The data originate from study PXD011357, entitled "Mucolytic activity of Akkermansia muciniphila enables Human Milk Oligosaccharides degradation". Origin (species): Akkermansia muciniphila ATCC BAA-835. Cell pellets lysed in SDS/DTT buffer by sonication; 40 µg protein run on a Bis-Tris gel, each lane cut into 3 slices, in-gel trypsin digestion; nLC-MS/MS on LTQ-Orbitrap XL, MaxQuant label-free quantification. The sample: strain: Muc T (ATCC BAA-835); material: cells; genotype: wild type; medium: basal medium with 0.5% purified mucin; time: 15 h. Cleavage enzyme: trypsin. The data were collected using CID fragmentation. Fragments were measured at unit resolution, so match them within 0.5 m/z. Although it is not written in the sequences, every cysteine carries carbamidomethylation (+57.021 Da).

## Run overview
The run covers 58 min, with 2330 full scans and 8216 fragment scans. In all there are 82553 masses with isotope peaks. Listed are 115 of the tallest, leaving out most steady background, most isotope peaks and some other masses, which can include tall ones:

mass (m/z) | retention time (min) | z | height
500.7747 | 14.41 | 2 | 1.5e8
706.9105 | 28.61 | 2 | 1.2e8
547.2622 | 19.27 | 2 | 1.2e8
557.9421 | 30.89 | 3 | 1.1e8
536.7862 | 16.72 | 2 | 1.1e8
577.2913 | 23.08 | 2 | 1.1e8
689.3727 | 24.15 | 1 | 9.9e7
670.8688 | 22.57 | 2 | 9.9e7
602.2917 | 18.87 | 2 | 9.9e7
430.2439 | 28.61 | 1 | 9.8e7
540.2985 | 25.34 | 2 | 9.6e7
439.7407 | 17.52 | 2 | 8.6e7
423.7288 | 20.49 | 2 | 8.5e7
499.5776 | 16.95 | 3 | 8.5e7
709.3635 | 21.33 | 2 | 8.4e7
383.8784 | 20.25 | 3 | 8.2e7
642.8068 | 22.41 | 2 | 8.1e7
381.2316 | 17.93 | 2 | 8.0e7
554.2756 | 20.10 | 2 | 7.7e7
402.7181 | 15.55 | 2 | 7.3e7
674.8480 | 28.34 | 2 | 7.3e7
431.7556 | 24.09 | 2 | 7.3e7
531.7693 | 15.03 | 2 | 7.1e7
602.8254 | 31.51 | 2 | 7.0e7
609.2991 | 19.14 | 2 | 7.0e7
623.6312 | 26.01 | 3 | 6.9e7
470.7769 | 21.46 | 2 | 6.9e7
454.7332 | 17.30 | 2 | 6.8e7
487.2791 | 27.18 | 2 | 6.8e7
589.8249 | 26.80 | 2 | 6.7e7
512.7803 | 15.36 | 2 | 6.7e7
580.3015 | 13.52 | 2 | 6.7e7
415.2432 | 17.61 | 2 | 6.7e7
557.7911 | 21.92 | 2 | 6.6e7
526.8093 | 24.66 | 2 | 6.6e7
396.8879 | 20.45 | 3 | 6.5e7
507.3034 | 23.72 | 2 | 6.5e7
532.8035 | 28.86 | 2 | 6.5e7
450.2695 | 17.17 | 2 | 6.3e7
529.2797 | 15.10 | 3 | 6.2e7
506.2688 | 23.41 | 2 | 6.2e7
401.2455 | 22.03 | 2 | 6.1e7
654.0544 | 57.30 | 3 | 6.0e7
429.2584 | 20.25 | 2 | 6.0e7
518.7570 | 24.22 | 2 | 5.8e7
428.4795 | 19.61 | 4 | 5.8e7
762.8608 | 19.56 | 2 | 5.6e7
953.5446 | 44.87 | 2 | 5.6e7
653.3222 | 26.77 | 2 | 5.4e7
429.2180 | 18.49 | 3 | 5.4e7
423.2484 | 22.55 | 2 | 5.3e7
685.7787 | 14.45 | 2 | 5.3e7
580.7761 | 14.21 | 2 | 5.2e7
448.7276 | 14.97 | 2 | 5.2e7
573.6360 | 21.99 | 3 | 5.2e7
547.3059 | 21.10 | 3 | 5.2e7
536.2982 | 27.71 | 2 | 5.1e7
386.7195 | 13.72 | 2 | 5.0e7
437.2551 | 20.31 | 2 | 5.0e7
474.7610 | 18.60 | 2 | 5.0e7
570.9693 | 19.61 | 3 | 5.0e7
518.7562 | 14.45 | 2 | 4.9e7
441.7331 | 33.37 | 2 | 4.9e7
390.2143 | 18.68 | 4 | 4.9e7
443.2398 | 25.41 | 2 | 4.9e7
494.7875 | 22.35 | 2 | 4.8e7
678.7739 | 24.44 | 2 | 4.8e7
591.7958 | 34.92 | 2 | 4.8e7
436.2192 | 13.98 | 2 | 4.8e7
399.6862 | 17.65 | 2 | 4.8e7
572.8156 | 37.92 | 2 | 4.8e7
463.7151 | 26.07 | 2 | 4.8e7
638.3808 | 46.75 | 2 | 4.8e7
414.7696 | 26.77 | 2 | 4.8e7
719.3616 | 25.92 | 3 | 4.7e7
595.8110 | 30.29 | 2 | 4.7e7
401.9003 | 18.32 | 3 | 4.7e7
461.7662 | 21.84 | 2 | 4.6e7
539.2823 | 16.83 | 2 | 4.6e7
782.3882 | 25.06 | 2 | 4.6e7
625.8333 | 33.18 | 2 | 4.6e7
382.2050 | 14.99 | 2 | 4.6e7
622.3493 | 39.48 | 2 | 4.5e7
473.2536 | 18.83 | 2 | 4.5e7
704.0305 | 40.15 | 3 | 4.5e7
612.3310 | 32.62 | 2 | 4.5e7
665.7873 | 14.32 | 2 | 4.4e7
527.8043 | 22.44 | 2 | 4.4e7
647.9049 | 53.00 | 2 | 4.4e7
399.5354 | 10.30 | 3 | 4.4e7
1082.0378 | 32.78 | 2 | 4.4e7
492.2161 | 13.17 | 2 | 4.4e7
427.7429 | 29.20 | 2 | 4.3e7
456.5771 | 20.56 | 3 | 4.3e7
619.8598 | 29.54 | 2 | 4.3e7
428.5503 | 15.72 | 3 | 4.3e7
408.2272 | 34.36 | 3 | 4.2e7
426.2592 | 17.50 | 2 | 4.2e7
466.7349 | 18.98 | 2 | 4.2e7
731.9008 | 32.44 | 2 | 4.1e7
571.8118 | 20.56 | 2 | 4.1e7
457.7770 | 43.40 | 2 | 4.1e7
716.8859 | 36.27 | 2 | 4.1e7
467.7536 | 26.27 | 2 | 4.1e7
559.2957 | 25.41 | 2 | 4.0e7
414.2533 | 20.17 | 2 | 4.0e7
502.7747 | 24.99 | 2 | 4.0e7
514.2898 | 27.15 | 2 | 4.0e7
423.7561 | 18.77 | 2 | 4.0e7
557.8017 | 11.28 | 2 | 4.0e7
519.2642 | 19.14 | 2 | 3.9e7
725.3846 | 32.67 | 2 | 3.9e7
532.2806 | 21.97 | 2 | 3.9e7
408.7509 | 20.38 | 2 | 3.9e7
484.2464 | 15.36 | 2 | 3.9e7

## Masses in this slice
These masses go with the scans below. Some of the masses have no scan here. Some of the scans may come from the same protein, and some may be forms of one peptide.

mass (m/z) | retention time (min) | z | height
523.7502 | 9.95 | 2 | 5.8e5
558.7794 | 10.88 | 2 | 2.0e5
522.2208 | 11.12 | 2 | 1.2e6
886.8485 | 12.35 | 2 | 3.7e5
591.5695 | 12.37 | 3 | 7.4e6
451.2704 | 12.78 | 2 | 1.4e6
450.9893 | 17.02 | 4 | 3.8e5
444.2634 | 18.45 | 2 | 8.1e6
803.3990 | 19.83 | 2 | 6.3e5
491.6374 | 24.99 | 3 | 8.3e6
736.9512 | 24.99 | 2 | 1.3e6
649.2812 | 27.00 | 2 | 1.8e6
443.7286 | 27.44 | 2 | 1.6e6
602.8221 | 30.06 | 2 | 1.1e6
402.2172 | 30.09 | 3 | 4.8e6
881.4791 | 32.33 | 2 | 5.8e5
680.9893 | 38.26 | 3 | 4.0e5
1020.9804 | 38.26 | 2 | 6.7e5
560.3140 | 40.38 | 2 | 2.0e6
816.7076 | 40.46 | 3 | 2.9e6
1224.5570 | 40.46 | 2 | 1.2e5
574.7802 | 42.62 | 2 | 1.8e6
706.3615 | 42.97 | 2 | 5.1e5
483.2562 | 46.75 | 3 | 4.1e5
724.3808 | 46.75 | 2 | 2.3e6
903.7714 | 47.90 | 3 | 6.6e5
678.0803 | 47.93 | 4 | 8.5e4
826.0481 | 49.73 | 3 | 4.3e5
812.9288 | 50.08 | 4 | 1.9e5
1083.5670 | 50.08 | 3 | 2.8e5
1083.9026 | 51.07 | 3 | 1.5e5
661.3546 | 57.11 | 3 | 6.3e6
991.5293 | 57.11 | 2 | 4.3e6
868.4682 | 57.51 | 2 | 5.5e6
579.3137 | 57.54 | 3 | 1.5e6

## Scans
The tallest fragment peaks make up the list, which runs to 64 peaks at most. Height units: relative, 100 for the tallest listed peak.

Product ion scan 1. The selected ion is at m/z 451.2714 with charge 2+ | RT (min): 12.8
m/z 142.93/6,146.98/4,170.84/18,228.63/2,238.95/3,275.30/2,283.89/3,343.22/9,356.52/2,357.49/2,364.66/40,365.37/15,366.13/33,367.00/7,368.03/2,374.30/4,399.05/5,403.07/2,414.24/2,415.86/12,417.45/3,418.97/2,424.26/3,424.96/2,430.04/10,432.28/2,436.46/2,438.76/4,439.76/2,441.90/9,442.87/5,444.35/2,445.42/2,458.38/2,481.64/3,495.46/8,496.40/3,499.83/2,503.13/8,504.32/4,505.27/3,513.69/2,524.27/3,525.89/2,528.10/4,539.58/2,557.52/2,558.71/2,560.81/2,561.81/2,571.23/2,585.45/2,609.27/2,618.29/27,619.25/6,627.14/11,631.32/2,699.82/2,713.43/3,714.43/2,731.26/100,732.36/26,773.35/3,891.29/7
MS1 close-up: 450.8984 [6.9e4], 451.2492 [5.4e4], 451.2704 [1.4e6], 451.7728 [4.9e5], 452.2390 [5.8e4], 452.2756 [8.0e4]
Potential peptides:
- AVIDEVKK (prob. 99%)
From: NADH dehydrogenase (Quinone) (Amuc_1612, B2ULY8)
Annotation: 731.26 y6 | 366.13 y6++ | 618.29 y5 | 732.36 y6 isotope | 170.84 b2 | 415.86 y7++ | 627.14 b6 | 441.90 p-H2O++ | 503.13 y4 | 142.93 a2 | 619.25 y5 isotope | 399.05 b4 | 528.10 b5 | 146.98 y1

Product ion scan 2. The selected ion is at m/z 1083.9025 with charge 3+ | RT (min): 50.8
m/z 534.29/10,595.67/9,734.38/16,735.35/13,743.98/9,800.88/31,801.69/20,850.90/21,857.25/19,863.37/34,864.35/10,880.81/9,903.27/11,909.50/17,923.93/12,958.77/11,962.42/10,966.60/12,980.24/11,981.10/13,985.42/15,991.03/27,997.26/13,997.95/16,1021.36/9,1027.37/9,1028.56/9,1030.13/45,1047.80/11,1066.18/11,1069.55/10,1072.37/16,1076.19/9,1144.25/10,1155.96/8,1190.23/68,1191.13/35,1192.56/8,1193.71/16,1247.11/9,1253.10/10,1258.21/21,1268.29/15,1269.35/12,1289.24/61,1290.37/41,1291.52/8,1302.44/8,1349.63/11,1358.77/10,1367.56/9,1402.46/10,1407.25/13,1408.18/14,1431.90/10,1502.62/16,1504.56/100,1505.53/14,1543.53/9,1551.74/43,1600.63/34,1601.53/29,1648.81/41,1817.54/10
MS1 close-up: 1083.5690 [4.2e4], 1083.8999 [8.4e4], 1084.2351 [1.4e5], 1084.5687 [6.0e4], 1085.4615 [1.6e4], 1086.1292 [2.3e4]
Potential peptides:
- IKPPYFPAAIGLYGCPTIVNNVESLCQVK at M+1 (prob. 99%)
From: NADH dehydrogenase (Quinone) (Amuc_1612, B2ULY8)
Annotation: 1504.56 y27++ | 1190.23 y10 | 1289.24 y11 | 1030.13 b19++ | 1551.74 b28++ | 1290.37 y11 isotope | 1648.81 b15 | 1191.13 y10 isotope | 863.37 y7 | 1600.63 y14 | 800.88 y14++ | 1601.53 y14 isotope | 991.03 y17++ | 1258.21 b23++ | 909.50 y16++ | 734.38 y6 | 1502.62 b27++ | 1193.71 b22++ | 985.42 b9 | 1407.25 y25++ | 923.93 b17++ | 1047.80 y18++ | 980.24 b18++ | 534.29 y4 | 1144.25 b21++ | 1402.46 y12 | 864.35 y7 isotope | 962.42 y8 | 1817.54 y16 | 880.81 y15++ | 595.67 y10++ | 1076.19 y19++ or y9

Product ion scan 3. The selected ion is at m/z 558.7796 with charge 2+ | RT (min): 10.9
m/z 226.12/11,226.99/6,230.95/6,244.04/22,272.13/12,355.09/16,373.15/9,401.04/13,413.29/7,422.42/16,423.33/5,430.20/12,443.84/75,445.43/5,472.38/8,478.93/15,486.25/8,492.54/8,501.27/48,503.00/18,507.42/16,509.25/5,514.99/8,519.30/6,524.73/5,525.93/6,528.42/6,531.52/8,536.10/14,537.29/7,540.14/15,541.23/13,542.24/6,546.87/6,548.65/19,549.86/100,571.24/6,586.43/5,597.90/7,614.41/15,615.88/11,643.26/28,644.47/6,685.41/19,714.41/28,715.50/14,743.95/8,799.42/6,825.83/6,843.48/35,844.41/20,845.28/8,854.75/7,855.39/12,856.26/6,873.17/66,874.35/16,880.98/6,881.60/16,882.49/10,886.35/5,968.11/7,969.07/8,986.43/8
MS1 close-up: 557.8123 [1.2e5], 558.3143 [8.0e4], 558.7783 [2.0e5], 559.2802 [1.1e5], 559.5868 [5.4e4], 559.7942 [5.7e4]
Potential peptides:
- DDSNALKEPK (prob. 99%)
From: Uncharacterized protein (Amuc_2112, B2UPP3)
Annotation: 549.86 p-H2O++ | 443.84 y8++ | 873.17 b8 | 501.27 y4 | 244.04 y2 | 685.41 y6 | 503.00 b5 | 874.35 b8 isotope | 355.09 y3-H2O | 614.41 y5 | 855.39 b8-H2O | 226.12 y2-H2O | 373.15 y3 | 799.42 y7 | 230.95 b2 | 886.35 y8

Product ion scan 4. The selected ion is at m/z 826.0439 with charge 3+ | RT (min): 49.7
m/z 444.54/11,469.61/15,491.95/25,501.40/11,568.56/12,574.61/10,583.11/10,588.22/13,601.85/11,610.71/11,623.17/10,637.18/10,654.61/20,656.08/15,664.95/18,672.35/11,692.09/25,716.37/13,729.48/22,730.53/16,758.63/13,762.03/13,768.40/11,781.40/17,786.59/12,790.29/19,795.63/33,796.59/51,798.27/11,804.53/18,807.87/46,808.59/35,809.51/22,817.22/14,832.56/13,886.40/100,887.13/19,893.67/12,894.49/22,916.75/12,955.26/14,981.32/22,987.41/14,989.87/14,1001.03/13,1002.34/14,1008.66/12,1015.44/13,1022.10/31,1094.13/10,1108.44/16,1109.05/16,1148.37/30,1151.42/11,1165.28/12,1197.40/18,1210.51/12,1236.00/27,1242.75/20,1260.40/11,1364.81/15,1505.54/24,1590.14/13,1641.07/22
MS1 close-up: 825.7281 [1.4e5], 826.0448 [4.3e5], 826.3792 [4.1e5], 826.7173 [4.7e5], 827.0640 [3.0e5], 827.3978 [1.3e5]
Potential peptides:
- ADDDKEPPILFSFDPDPEWSR (prob. 80%)
From: Uncharacterized protein (Amuc_2112, B2UPP3), if the peptide is right
Annotation: 886.40 y7 | 795.63 b14++ | 1148.37 y9 | 692.09 y11++ | 981.32 b9 | 729.48 b13-H2O++ | 664.95 b12++ | 1108.44 b19++ | 1015.44 b18++ | 501.40 y8++ | 1151.42 b20++

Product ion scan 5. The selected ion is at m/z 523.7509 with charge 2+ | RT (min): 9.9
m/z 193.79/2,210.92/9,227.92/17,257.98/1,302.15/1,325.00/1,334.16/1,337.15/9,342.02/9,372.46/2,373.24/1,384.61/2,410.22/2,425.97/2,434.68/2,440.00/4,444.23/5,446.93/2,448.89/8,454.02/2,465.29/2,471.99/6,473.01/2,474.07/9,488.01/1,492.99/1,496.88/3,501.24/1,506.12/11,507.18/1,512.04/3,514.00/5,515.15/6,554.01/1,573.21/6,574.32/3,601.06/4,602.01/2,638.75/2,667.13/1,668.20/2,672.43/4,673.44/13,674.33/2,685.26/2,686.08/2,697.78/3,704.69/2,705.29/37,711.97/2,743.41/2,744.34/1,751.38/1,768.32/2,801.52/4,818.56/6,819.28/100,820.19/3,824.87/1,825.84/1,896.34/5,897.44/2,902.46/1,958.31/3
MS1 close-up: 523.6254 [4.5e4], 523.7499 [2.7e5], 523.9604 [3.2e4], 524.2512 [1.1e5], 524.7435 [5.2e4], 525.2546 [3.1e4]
Potential peptides:
- VQNPDGTMGK (prob. 98%)
From: NADH dehydrogenase (Quinone) (Amuc_1612, B2ULY8)
Annotation: 819.28 y8 | 705.29 y7 | 227.92 b2 | 210.92 b2-NH3 | 474.07 y9++ | 342.02 b3 | 820.19 y8 isotope | 410.22 y8++

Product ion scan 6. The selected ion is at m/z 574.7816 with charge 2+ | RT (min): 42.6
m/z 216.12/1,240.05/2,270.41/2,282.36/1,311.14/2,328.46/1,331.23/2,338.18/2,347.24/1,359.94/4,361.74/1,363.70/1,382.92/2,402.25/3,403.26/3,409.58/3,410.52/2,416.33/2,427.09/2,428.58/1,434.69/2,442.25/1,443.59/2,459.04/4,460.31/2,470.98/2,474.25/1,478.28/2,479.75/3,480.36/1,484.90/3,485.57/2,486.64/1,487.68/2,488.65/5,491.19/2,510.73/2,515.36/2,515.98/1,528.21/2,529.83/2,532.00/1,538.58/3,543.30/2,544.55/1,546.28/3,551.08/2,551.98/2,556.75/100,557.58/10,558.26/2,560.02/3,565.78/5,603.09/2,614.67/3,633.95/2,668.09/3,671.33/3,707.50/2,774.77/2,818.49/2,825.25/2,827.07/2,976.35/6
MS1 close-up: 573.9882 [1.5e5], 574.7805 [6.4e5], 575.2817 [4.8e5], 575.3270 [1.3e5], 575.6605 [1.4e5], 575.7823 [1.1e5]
Potential peptides:
- ATTGFWYFR (prob. 90%)
From: Uncharacterized protein (Amuc_2112, B2UPP3)
Annotation: 976.35 y7 | 565.78 p-H2O++ | 488.65 y7++ | 671.33 y4

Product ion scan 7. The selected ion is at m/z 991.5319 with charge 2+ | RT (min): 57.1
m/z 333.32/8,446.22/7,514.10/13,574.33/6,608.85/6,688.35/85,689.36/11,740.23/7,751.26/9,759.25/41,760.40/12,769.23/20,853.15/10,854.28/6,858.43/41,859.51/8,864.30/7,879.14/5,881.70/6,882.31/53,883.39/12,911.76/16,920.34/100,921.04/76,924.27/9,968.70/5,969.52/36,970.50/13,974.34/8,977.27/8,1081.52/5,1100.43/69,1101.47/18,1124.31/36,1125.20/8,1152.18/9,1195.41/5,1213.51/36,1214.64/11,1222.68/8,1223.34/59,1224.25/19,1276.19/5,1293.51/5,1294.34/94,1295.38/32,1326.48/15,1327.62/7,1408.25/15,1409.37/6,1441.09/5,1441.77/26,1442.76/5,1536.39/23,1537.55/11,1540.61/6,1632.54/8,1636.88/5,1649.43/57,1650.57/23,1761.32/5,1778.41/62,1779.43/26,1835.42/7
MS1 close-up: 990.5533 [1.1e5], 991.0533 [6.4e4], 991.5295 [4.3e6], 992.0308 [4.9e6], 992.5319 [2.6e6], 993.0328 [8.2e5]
Potential peptides:
- AAPSDVDLLIEVANQIEGK (prob. 99%)
From: NADH dehydrogenase (Quinone) (Amuc_1612, B2ULY8)
Annotation: 920.34 y17++ | 1294.34 b13 | 688.35 y6 | 1100.43 y10 | 1223.34 b12 | 1649.43 b16 | 882.31 b9 | 759.25 y7 | 858.43 y8 | 1124.31 b11 | 1213.51 y11 | 1295.38 b13 isotope | 1441.77 y13 | 1536.39 b15 | 1650.57 b16 isotope | 769.23 b8 | 1224.25 b12 isotope | 1101.47 y10 isotope | 1326.48 y12 | 883.39 b9 isotope | 760.40 y7 isotope | 1537.55 b15 isotope | 1214.64 y11 isotope | 689.36 y6 isotope | 751.26 b8-H2O | 1125.20 b11 isotope | 1632.54 b16-NH3 | 333.32 y3 | 977.27 b10-H2O | 859.51 y8 isotope | 1327.62 y12 isotope | 446.22 y4 | 864.30 b9-H2O | 1540.61 y14 | 574.33 y5 | 1442.76 y13 isotope

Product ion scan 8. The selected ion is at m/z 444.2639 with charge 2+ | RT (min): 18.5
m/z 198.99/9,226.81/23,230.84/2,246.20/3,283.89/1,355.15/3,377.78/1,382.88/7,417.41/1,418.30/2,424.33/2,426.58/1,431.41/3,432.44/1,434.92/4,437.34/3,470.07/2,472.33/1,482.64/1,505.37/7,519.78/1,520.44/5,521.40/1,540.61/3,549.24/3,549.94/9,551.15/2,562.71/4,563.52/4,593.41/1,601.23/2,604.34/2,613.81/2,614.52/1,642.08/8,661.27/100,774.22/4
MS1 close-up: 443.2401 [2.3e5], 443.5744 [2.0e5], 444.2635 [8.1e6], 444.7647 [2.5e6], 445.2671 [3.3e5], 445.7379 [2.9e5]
Potential peptides:
- IIGVSGDVK (prob. 70%)
- ILGVSGDVK (prob. 30%)
Mass alone cannot separate the I and L versions.
From: NADH dehydrogenase (Quinone) (Amuc_1612, B2ULY8)
Annotation, taking the likeliest candidate: 661.27 y7 | 226.81 b2 | 198.99 a2 | 642.08 b7 | 774.22 y8 | 355.15 a4 | 246.20 y2 | 604.34 y6

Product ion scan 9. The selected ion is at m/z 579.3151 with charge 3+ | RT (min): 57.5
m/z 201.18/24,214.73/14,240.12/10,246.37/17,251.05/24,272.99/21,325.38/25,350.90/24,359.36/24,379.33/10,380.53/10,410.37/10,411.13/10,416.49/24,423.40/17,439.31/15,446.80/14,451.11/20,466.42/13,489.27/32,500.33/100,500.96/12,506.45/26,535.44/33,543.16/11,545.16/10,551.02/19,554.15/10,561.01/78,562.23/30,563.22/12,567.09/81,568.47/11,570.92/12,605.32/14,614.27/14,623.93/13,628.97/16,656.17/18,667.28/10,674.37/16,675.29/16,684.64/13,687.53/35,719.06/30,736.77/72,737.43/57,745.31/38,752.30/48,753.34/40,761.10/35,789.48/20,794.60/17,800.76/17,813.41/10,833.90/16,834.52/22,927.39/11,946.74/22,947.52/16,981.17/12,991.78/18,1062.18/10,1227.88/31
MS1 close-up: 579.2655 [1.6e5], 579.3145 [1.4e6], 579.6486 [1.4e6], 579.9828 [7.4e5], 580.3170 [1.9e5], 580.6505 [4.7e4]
Potential peptides:
- ITFFDIPLDLDSIAR (prob. 99%)
From: NADH dehydrogenase (Quinone) (Amuc_1612, B2ULY8)
Annotation: 500.33 y9++ | 737.43 b6 | 1227.88 y11 | 359.36 y3 | 834.52 b7 | 789.48 y7 | 246.37 y2 | 674.37 y6 | 614.27 y11++

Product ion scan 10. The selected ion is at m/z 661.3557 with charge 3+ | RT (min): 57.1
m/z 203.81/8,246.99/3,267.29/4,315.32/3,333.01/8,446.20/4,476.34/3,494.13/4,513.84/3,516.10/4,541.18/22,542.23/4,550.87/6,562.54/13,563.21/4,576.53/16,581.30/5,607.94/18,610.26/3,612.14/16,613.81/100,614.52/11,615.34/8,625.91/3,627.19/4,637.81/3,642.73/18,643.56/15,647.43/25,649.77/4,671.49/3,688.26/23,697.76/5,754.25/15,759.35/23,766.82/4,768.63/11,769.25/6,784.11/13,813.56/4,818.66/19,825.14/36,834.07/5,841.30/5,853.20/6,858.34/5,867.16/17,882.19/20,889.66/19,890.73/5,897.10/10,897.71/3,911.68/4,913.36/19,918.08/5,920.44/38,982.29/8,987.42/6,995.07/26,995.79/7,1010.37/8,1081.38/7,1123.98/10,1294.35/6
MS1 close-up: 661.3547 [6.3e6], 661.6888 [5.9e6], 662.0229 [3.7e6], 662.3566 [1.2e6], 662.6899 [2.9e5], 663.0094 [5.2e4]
Same neutral mass as scan 7, in a different charge state and at about the same time. The peaks in common include scan 7's b8, y3, y4, y6, y7, y8 and y17++.
Potential peptides:
- AAPSDVDLLIEVANQIEGK (prob. 99%)
From: NADH dehydrogenase (Quinone) (Amuc_1612, B2ULY8)
Annotation: 920.44 y17++ | 825.14 b16++ | 688.26 y6 | 759.35 y7 | 541.18 b6 | 612.14 b12++ | 562.54 b11++ | 768.63 b15++ | 333.01 y3 | 769.25 b8 | 987.42 y9 | 550.87 y10++ | 858.34 y8 | 542.23 b6 isotope | 494.13 y9++ | 446.20 y4

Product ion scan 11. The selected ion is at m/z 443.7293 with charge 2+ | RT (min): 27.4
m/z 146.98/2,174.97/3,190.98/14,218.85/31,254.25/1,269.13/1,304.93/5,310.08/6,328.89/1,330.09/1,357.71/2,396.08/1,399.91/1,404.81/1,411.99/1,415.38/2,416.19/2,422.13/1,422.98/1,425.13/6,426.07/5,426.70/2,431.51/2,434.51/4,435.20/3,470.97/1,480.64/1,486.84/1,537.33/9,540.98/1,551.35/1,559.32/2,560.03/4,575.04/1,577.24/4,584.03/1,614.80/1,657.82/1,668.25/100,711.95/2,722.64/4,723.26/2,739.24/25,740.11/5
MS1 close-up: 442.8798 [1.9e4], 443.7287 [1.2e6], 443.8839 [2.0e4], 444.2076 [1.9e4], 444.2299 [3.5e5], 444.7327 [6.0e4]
Potential peptides:
- FAMNIYK (prob. 99%)
From: Uncharacterized protein (Amuc_2112, B2UPP3)
Annotation: 668.25 y5 | 218.85 b2 | 739.24 y6 | 190.98 a2 | 537.33 y4 | 310.08 y2 | 577.24 b5 | 723.26 b6-NH3

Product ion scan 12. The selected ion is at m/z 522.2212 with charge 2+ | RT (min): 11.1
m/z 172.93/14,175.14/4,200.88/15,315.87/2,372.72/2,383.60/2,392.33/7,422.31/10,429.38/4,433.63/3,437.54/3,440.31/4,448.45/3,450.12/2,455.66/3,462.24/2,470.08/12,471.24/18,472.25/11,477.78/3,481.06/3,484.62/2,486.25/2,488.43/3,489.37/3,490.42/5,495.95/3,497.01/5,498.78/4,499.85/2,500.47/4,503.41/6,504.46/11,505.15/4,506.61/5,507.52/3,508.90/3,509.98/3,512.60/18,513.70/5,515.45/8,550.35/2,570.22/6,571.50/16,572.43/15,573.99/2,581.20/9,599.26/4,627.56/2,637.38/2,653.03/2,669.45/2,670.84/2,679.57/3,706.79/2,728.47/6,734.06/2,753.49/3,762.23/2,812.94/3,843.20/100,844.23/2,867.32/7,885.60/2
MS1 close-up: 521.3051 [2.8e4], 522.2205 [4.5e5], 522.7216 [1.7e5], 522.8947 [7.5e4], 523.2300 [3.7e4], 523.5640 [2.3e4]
Potential peptides:
- TVDEECYK (prob. 99%)
From: Uncharacterized protein (Amuc_2112, B2UPP3)
Annotation: 843.20 y6 | 200.88 b2 | 172.93 a2 | 470.08 y3 | 422.31 y6++ | 581.20 y4-H2O | 599.26 y4 | 573.99 b5 | 734.06 b6 | 844.23 y6 isotope

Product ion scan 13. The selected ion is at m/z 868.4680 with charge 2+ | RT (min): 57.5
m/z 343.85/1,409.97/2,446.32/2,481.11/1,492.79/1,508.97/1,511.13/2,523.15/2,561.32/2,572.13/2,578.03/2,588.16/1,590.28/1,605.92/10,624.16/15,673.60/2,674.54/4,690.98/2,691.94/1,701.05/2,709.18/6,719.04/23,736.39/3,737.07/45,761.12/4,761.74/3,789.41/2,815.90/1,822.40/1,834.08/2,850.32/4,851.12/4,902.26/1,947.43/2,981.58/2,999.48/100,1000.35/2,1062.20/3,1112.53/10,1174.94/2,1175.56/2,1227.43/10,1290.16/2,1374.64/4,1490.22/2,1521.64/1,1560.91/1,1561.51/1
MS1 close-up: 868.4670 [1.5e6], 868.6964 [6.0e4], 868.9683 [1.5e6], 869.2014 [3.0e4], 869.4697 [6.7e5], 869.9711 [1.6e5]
Same neutral mass as scan 9, at another charge and at about the same time. Shared peaks include that scan's b6, y6, y7 and y11.
Potential peptides:
- ITFFDIPLDLDSIAR (prob. 99%)
From: NADH dehydrogenase (Quinone) (Amuc_1612, B2ULY8)
Annotation: 999.48 y9 | 737.07 b6 | 719.04 b6-H2O | 624.16 b5 | 1112.53 y10 | 1227.43 y11 | 709.18 a6 | 1374.64 y12 | 761.12 y13++ | 674.54 y6 | 1000.35 y9 isotope | 789.41 y7 | 1175.56 b10 | 561.32 y5

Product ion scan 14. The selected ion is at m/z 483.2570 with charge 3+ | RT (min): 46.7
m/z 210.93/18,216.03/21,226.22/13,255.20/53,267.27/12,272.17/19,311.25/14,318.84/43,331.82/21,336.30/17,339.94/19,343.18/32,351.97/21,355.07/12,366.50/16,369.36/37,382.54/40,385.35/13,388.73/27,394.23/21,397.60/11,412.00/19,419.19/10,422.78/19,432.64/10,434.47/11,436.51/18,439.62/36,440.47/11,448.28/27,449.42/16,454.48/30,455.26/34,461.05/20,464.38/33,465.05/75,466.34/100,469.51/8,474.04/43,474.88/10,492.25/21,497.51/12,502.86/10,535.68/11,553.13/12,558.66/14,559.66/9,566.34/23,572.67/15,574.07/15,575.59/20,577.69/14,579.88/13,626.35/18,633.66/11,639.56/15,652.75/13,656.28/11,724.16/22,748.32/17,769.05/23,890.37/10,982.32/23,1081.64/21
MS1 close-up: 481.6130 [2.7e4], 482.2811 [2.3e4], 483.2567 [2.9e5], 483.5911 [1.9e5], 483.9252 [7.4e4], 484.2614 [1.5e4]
Potential peptides:
- DALQDLLVNYAGR (prob. 85%)
From: Tryptophan synthase beta chain (trpB, B2ULG9)
Annotation: 466.34 y4 | 982.32 b9 | 339.94 y6++ | 385.35 b7++ | 656.28 b6

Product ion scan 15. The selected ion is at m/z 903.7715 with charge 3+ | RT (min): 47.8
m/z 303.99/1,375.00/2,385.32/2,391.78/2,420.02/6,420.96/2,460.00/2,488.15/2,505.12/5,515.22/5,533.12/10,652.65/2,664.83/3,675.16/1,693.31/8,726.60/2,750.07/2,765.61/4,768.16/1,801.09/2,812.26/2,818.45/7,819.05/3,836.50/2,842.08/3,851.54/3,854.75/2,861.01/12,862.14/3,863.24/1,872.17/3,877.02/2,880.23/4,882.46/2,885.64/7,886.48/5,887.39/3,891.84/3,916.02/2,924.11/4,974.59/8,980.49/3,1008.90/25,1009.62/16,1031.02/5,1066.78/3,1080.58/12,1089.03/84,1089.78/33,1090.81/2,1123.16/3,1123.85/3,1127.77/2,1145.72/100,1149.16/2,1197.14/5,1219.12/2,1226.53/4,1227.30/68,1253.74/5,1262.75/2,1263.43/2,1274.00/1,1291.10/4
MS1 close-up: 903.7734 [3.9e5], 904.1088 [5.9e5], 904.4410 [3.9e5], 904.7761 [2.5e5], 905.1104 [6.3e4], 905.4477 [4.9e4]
Potential peptides:
- GAGAYICGEETALLNSLEGDRPYPR (prob. 99%)
From: NADH dehydrogenase (Quinone) (Amuc_1612, B2ULY8)
Annotation: 1145.72 y20++ | 1089.03 y19++ | 1227.30 y21++ | 1089.78 b21++ | 1008.90 y18++ | 861.01 b17++ | 1080.58 b21-H2O++ or y19-NH3++ | 533.12 b6 | 693.31 b7 | 420.02 b5 | 765.61 y13++ | 1291.10 y23++ | 851.54 y15++ | 916.02 y16++ | 420.96 b5 isotope

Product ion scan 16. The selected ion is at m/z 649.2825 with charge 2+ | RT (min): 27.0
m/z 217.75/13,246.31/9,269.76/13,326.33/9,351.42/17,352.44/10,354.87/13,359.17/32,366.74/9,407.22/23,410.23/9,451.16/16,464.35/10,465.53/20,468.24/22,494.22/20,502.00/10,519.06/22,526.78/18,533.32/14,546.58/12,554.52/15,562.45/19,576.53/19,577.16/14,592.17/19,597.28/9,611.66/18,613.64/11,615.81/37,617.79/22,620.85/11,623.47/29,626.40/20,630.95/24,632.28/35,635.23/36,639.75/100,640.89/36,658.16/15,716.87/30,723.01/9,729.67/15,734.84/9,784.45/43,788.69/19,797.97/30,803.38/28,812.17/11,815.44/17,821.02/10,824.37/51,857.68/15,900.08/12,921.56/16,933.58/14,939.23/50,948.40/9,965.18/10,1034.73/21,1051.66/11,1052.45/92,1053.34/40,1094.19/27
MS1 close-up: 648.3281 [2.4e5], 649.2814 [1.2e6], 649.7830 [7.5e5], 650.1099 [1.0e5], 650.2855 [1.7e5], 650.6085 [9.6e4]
Potential peptides:
- NMLDTCPDGFK (prob. 99%)
From: Uncharacterized protein (Amuc_2112, B2UPP3)
Annotation: 1052.45 y9 | 824.37 y7 | 939.23 y8 | 1053.34 y9 isotope | 359.17 b3 | 526.78 y9++

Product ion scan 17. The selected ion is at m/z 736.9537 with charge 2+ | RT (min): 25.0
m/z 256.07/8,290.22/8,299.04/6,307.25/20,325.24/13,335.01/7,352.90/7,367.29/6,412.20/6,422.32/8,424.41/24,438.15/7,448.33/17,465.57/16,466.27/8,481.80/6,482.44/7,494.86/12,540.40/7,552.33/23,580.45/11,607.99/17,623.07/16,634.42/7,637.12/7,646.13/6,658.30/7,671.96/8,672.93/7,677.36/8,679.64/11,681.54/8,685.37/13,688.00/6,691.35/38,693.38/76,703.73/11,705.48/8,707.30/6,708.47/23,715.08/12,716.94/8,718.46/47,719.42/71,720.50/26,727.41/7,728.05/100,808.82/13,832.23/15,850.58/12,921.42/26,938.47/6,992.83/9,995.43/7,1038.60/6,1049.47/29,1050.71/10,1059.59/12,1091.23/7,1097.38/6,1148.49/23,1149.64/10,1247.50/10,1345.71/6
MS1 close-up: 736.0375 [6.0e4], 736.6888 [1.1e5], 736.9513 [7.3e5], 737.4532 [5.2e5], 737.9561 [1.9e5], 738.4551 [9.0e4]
Potential peptides:
- KPVVGAAIPGTPLPR (prob. 99%)
From: Uncharacterized protein (Amuc_2112, B2UPP3)
Annotation: 728.05 p-H2O++ | 718.46 b8-H2O | 1049.47 y11 | 921.42 y9 | 424.41 b4 | 552.33 b6 | 708.47 a8 | 1148.49 y12 | 307.25 b3-H2O | 325.24 b3 | 850.58 y8 | 1247.50 y13 | 1149.64 y12 isotope | 482.44 y4 | 367.29 y3-H2O

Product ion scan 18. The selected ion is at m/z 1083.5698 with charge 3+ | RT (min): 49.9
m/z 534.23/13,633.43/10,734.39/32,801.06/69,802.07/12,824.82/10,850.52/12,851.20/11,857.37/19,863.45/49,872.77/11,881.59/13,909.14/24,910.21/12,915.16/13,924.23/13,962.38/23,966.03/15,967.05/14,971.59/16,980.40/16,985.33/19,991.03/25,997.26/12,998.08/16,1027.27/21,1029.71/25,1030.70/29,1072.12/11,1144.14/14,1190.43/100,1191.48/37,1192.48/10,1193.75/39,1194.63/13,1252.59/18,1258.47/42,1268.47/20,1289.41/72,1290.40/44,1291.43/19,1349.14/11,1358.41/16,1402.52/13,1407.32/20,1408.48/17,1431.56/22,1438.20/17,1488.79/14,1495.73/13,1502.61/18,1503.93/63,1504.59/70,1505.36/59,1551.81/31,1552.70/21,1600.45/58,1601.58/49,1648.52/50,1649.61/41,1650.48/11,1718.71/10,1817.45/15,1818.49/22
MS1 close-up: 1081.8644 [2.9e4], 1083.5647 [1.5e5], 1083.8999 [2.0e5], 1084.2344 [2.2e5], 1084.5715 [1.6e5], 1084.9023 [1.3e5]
Potential peptides:
- IKPPYFPAAIGLYGCPTIVNNVESLCQVK (prob. 99%)
From: NADH dehydrogenase (Quinone) (Amuc_1612, B2ULY8)
Annotation: 1190.43 y10 | 1289.41 y11 | 1504.59 y27++ | 801.06 y14++ | 1600.45 y14 | 1648.52 b15 | 1601.58 y14 isotope | 863.45 y7 | 1290.40 y11 isotope | 1258.47 b23++ | 1649.61 b15 isotope | 1193.75 b22++ | 1191.48 y10 isotope | 734.39 y6 | 1551.81 b28++ | 991.03 y17++ | 909.14 y16++ | 962.38 y8 | 1431.56 b13 | 1407.32 y25++ | 1268.47 b12 | 985.33 b9 | 1252.59 y23++ | 1502.61 b27++ | 1438.20 b26++ | 980.40 b18++ | 971.59 b18-H2O++ | 1358.41 b25++ | 1144.14 b21++ | 1488.79 b14 | 924.23 b17++ | 534.23 y4 | 1402.52 y12 | 1349.14 b25-H2O++ | 824.82 b15++

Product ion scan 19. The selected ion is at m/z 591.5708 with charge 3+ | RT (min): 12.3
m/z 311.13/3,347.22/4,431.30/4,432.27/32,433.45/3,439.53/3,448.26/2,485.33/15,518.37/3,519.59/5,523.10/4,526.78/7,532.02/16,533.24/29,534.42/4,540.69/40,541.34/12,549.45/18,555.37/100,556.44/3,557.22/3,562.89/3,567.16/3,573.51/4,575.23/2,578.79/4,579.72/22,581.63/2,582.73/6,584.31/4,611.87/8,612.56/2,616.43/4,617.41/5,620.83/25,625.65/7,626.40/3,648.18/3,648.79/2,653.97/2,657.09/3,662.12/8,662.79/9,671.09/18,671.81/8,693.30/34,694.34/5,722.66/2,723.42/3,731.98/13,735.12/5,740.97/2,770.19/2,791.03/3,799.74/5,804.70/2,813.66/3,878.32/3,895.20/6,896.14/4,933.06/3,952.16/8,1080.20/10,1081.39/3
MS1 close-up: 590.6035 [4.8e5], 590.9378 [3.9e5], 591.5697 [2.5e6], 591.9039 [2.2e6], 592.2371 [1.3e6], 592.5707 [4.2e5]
Potential peptides:
- FYAHESCGQCTPCR (prob. 99%)
From: NADH dehydrogenase (Quinone) (Amuc_1612, B2ULY8)
Annotation: 540.69 b9++ | 693.30 y5 | 432.27 y3 | 533.24 y4 | 620.83 b10++ | 671.09 b11++ | 532.02 b9-H2O++ or b9-NH3++ | 731.98 y12++ | 1080.20 b9 | 952.16 b8 | 895.20 b7 | 799.74 b13++ | 735.12 b6 | 694.34 y5 isotope | 519.59 y8++ | 534.42 y4 isotope | 896.14 b7 isotope | 1081.39 b9 isotope | 648.18 b5 | 433.45 y3 isotope | 878.32 y7 | 311.13 b2

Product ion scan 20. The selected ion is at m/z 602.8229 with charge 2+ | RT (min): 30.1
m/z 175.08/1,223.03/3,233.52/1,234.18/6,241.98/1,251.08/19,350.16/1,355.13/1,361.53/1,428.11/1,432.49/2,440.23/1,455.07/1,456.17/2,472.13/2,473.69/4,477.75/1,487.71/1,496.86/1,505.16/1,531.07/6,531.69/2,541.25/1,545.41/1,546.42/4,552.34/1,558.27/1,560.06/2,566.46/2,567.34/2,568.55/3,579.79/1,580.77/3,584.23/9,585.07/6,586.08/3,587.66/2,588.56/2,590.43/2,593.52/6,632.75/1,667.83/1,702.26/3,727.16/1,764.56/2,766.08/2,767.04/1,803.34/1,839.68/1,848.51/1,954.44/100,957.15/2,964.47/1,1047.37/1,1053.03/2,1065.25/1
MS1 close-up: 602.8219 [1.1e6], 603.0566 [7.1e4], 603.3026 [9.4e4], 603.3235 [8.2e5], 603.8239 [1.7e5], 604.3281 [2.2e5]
Potential peptides:
- IHPFYDALTK (prob. 99%)
From: Uncharacterized protein (Amuc_2112, B2UPP3)
Annotation: 954.44 y8 | 251.08 b2 | 546.42 y9++ | 223.03 a2

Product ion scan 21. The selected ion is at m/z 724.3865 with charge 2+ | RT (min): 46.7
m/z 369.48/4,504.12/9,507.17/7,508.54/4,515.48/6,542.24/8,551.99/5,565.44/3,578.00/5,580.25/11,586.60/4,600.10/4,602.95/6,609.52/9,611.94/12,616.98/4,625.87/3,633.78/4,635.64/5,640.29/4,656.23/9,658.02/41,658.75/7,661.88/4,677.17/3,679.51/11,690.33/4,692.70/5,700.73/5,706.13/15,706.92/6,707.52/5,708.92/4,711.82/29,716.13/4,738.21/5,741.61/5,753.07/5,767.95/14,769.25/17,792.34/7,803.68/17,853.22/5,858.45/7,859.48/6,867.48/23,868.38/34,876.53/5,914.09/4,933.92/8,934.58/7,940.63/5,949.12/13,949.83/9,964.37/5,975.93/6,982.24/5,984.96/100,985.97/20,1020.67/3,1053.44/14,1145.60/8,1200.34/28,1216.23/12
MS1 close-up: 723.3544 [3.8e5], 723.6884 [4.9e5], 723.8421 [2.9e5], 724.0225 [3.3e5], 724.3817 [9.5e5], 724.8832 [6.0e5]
Potential peptides:
- DALQDLLVNYAGR (prob. 90%)
From: Tryptophan synthase beta chain (trpB, B2ULG9)
Annotation: 658.02 y12-H2O++ | 868.38 b8 | 769.25 b7 | 580.25 y5 | 679.51 y6 | 656.23 b6 | 1145.60 b10 | 792.34 y7 | 964.37 b9-H2O

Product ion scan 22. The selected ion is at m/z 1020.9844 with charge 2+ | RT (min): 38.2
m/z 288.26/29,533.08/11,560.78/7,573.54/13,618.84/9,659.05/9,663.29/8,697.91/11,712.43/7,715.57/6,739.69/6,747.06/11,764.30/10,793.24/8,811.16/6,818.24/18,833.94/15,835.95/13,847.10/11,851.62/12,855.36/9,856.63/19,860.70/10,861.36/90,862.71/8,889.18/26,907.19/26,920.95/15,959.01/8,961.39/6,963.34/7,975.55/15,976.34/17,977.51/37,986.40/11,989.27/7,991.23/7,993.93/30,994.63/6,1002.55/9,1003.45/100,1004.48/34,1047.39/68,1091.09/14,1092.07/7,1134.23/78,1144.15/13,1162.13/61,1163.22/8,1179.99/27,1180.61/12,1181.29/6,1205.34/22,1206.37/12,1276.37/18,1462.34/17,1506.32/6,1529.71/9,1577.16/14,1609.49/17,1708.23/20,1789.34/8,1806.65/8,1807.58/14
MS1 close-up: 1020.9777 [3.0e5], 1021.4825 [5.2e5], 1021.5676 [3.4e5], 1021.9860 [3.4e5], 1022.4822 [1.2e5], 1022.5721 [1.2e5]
Potential peptides:
- TVCAFGEAASWPTQAMVSK (prob. 99%)
From: NADH dehydrogenase (Quinone) (Amuc_1612, B2ULY8)
Annotation: 861.36 y8 | 1134.23 y10 | 1047.39 y9 | 1162.13 b11-H2O | 889.18 b9-H2O | 907.19 b9 | 1205.34 y11 | 818.24 b8-H2O | 1276.37 y12 | 1462.34 y14 | 1609.49 y15 | 920.95 y17++ | 1807.58 b17 | 835.95 b8 | 1206.37 y11 isotope | 747.06 b7-H2O or y7-NH3 | 764.30 y7 | 1163.22 b11-H2O isotope | 1789.34 b17-H2O | 663.29 y6 | 560.78 b5-H2O | 1506.32 b14 | 961.39 y18-H2O++

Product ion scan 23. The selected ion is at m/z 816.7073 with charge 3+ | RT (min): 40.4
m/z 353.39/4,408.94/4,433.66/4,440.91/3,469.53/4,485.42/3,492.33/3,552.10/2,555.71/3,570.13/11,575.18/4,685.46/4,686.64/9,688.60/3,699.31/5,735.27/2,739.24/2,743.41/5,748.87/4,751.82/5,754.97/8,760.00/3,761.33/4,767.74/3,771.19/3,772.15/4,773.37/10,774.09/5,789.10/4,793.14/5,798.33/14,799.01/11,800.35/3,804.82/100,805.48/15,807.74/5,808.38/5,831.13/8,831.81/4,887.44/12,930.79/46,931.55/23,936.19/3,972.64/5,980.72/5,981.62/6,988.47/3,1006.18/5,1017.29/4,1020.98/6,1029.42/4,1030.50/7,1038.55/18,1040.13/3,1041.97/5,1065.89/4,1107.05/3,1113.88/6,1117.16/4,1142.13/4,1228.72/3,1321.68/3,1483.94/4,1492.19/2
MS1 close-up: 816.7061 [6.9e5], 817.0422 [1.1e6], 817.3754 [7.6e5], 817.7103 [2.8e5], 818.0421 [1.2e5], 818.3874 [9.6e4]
Potential peptides:
- EGWNTSIDCYLADGGYEELKK (prob. 90%)
From: NADH dehydrogenase (Quinone) (Amuc_1612, B2ULY8)
Annotation: 930.79 y16++ | 1038.55 y9 | 887.44 y15++ | 570.13 b5-H2O | 773.37 y13++ | 831.13 y14++ | 981.62 y17++

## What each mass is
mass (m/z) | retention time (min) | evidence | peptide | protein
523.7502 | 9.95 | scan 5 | VQNPDGTMGK | NADH dehydrogenase (Quinone) (B2ULY8)
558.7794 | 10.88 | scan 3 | DDSNALKEPK | Uncharacterized protein (B2UPP3)
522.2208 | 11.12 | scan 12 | TVDEECYK | Uncharacterized protein (B2UPP3)
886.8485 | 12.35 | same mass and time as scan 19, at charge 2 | FYAHESCGQCTPCR | NADH dehydrogenase (Quinone) (B2ULY8)
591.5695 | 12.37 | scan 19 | FYAHESCGQCTPCR | NADH dehydrogenase (Quinone) (B2ULY8)
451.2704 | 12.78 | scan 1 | AVIDEVKK | NADH dehydrogenase (Quinone) (B2ULY8)
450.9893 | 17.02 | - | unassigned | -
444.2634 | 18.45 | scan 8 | IIGVSGDVK (I or L uncertain) | NADH dehydrogenase (Quinone) (B2ULY8)
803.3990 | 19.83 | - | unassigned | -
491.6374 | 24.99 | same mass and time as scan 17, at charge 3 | KPVVGAAIPGTPLPR | Uncharacterized protein (B2UPP3)
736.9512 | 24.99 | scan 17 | KPVVGAAIPGTPLPR | Uncharacterized protein (B2UPP3)
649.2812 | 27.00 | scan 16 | NMLDTCPDGFK | Uncharacterized protein (B2UPP3)
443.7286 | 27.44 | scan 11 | FAMNIYK | Uncharacterized protein (B2UPP3)
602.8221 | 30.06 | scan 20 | IHPFYDALTK | Uncharacterized protein (B2UPP3)
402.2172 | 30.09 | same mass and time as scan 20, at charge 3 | IHPFYDALTK | Uncharacterized protein (B2UPP3)
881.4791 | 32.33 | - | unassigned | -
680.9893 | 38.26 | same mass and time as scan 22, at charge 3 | TVCAFGEAASWPTQAMVSK | NADH dehydrogenase (Quinone) (B2ULY8)
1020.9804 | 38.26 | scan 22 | TVCAFGEAASWPTQAMVSK | NADH dehydrogenase (Quinone) (B2ULY8)
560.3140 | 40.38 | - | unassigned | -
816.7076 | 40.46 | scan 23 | EGWNTSIDCYLADGGYEELKK | NADH dehydrogenase (Quinone) (B2ULY8)
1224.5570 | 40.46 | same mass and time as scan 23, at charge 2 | EGWNTSIDCYLADGGYEELKK | NADH dehydrogenase (Quinone) (B2ULY8)
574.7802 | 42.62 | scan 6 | ATTGFWYFR | Uncharacterized protein (B2UPP3)
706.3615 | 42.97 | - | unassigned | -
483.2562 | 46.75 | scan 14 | DALQDLLVNYAGR | trpB
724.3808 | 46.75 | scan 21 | DALQDLLVNYAGR | trpB
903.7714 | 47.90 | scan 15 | GAGAYICGEETALLNSLEGDRPYPR | NADH dehydrogenase (Quinone) (B2ULY8)
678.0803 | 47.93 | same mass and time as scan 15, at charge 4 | GAGAYICGEETALLNSLEGDRPYPR | NADH dehydrogenase (Quinone) (B2ULY8)
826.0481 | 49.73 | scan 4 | ADDDKEPPILFSFDPDPEWSR (uncertain) | Uncharacterized protein (B2UPP3), if the peptide is right
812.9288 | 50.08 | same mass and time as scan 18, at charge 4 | IKPPYFPAAIGLYGCPTIVNNVESLCQVK | NADH dehydrogenase (Quinone) (B2ULY8)
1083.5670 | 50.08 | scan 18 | IKPPYFPAAIGLYGCPTIVNNVESLCQVK | NADH dehydrogenase (Quinone) (B2ULY8)
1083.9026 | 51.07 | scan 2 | IKPPYFPAAIGLYGCPTIVNNVESLCQVK at M+1 | NADH dehydrogenase (Quinone) (B2ULY8)
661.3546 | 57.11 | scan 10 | AAPSDVDLLIEVANQIEGK | NADH dehydrogenase (Quinone) (B2ULY8)
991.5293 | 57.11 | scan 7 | AAPSDVDLLIEVANQIEGK | NADH dehydrogenase (Quinone) (B2ULY8)
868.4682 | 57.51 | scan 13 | ITFFDIPLDLDSIAR | NADH dehydrogenase (Quinone) (B2ULY8)
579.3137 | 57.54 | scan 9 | ITFFDIPLDLDSIAR | NADH dehydrogenase (Quinone) (B2ULY8)

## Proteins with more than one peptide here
- Scans 1, 2, 5, 7, 8, 9, 10, 13, 15, 18, 19, 22 and 23: 10 peptides of NADH dehydrogenase (Quinone) (Amuc_1612, B2ULY8). These scans cover residues 26-46, 54-61, 178-231, 254-262, 314-338, 367-380 and 398-435 of its 466 residues.
- Scans 3, 6, 11, 12, 16, 17 and 20: 7 peptides of Uncharacterized protein (Amuc_2112, B2UPP3). These scans cover residues 132-146, 400-407, 629-637, 669-675, 855-864, 893-903 and 914-923 of its 969 residues. Scan 4 may belong here too.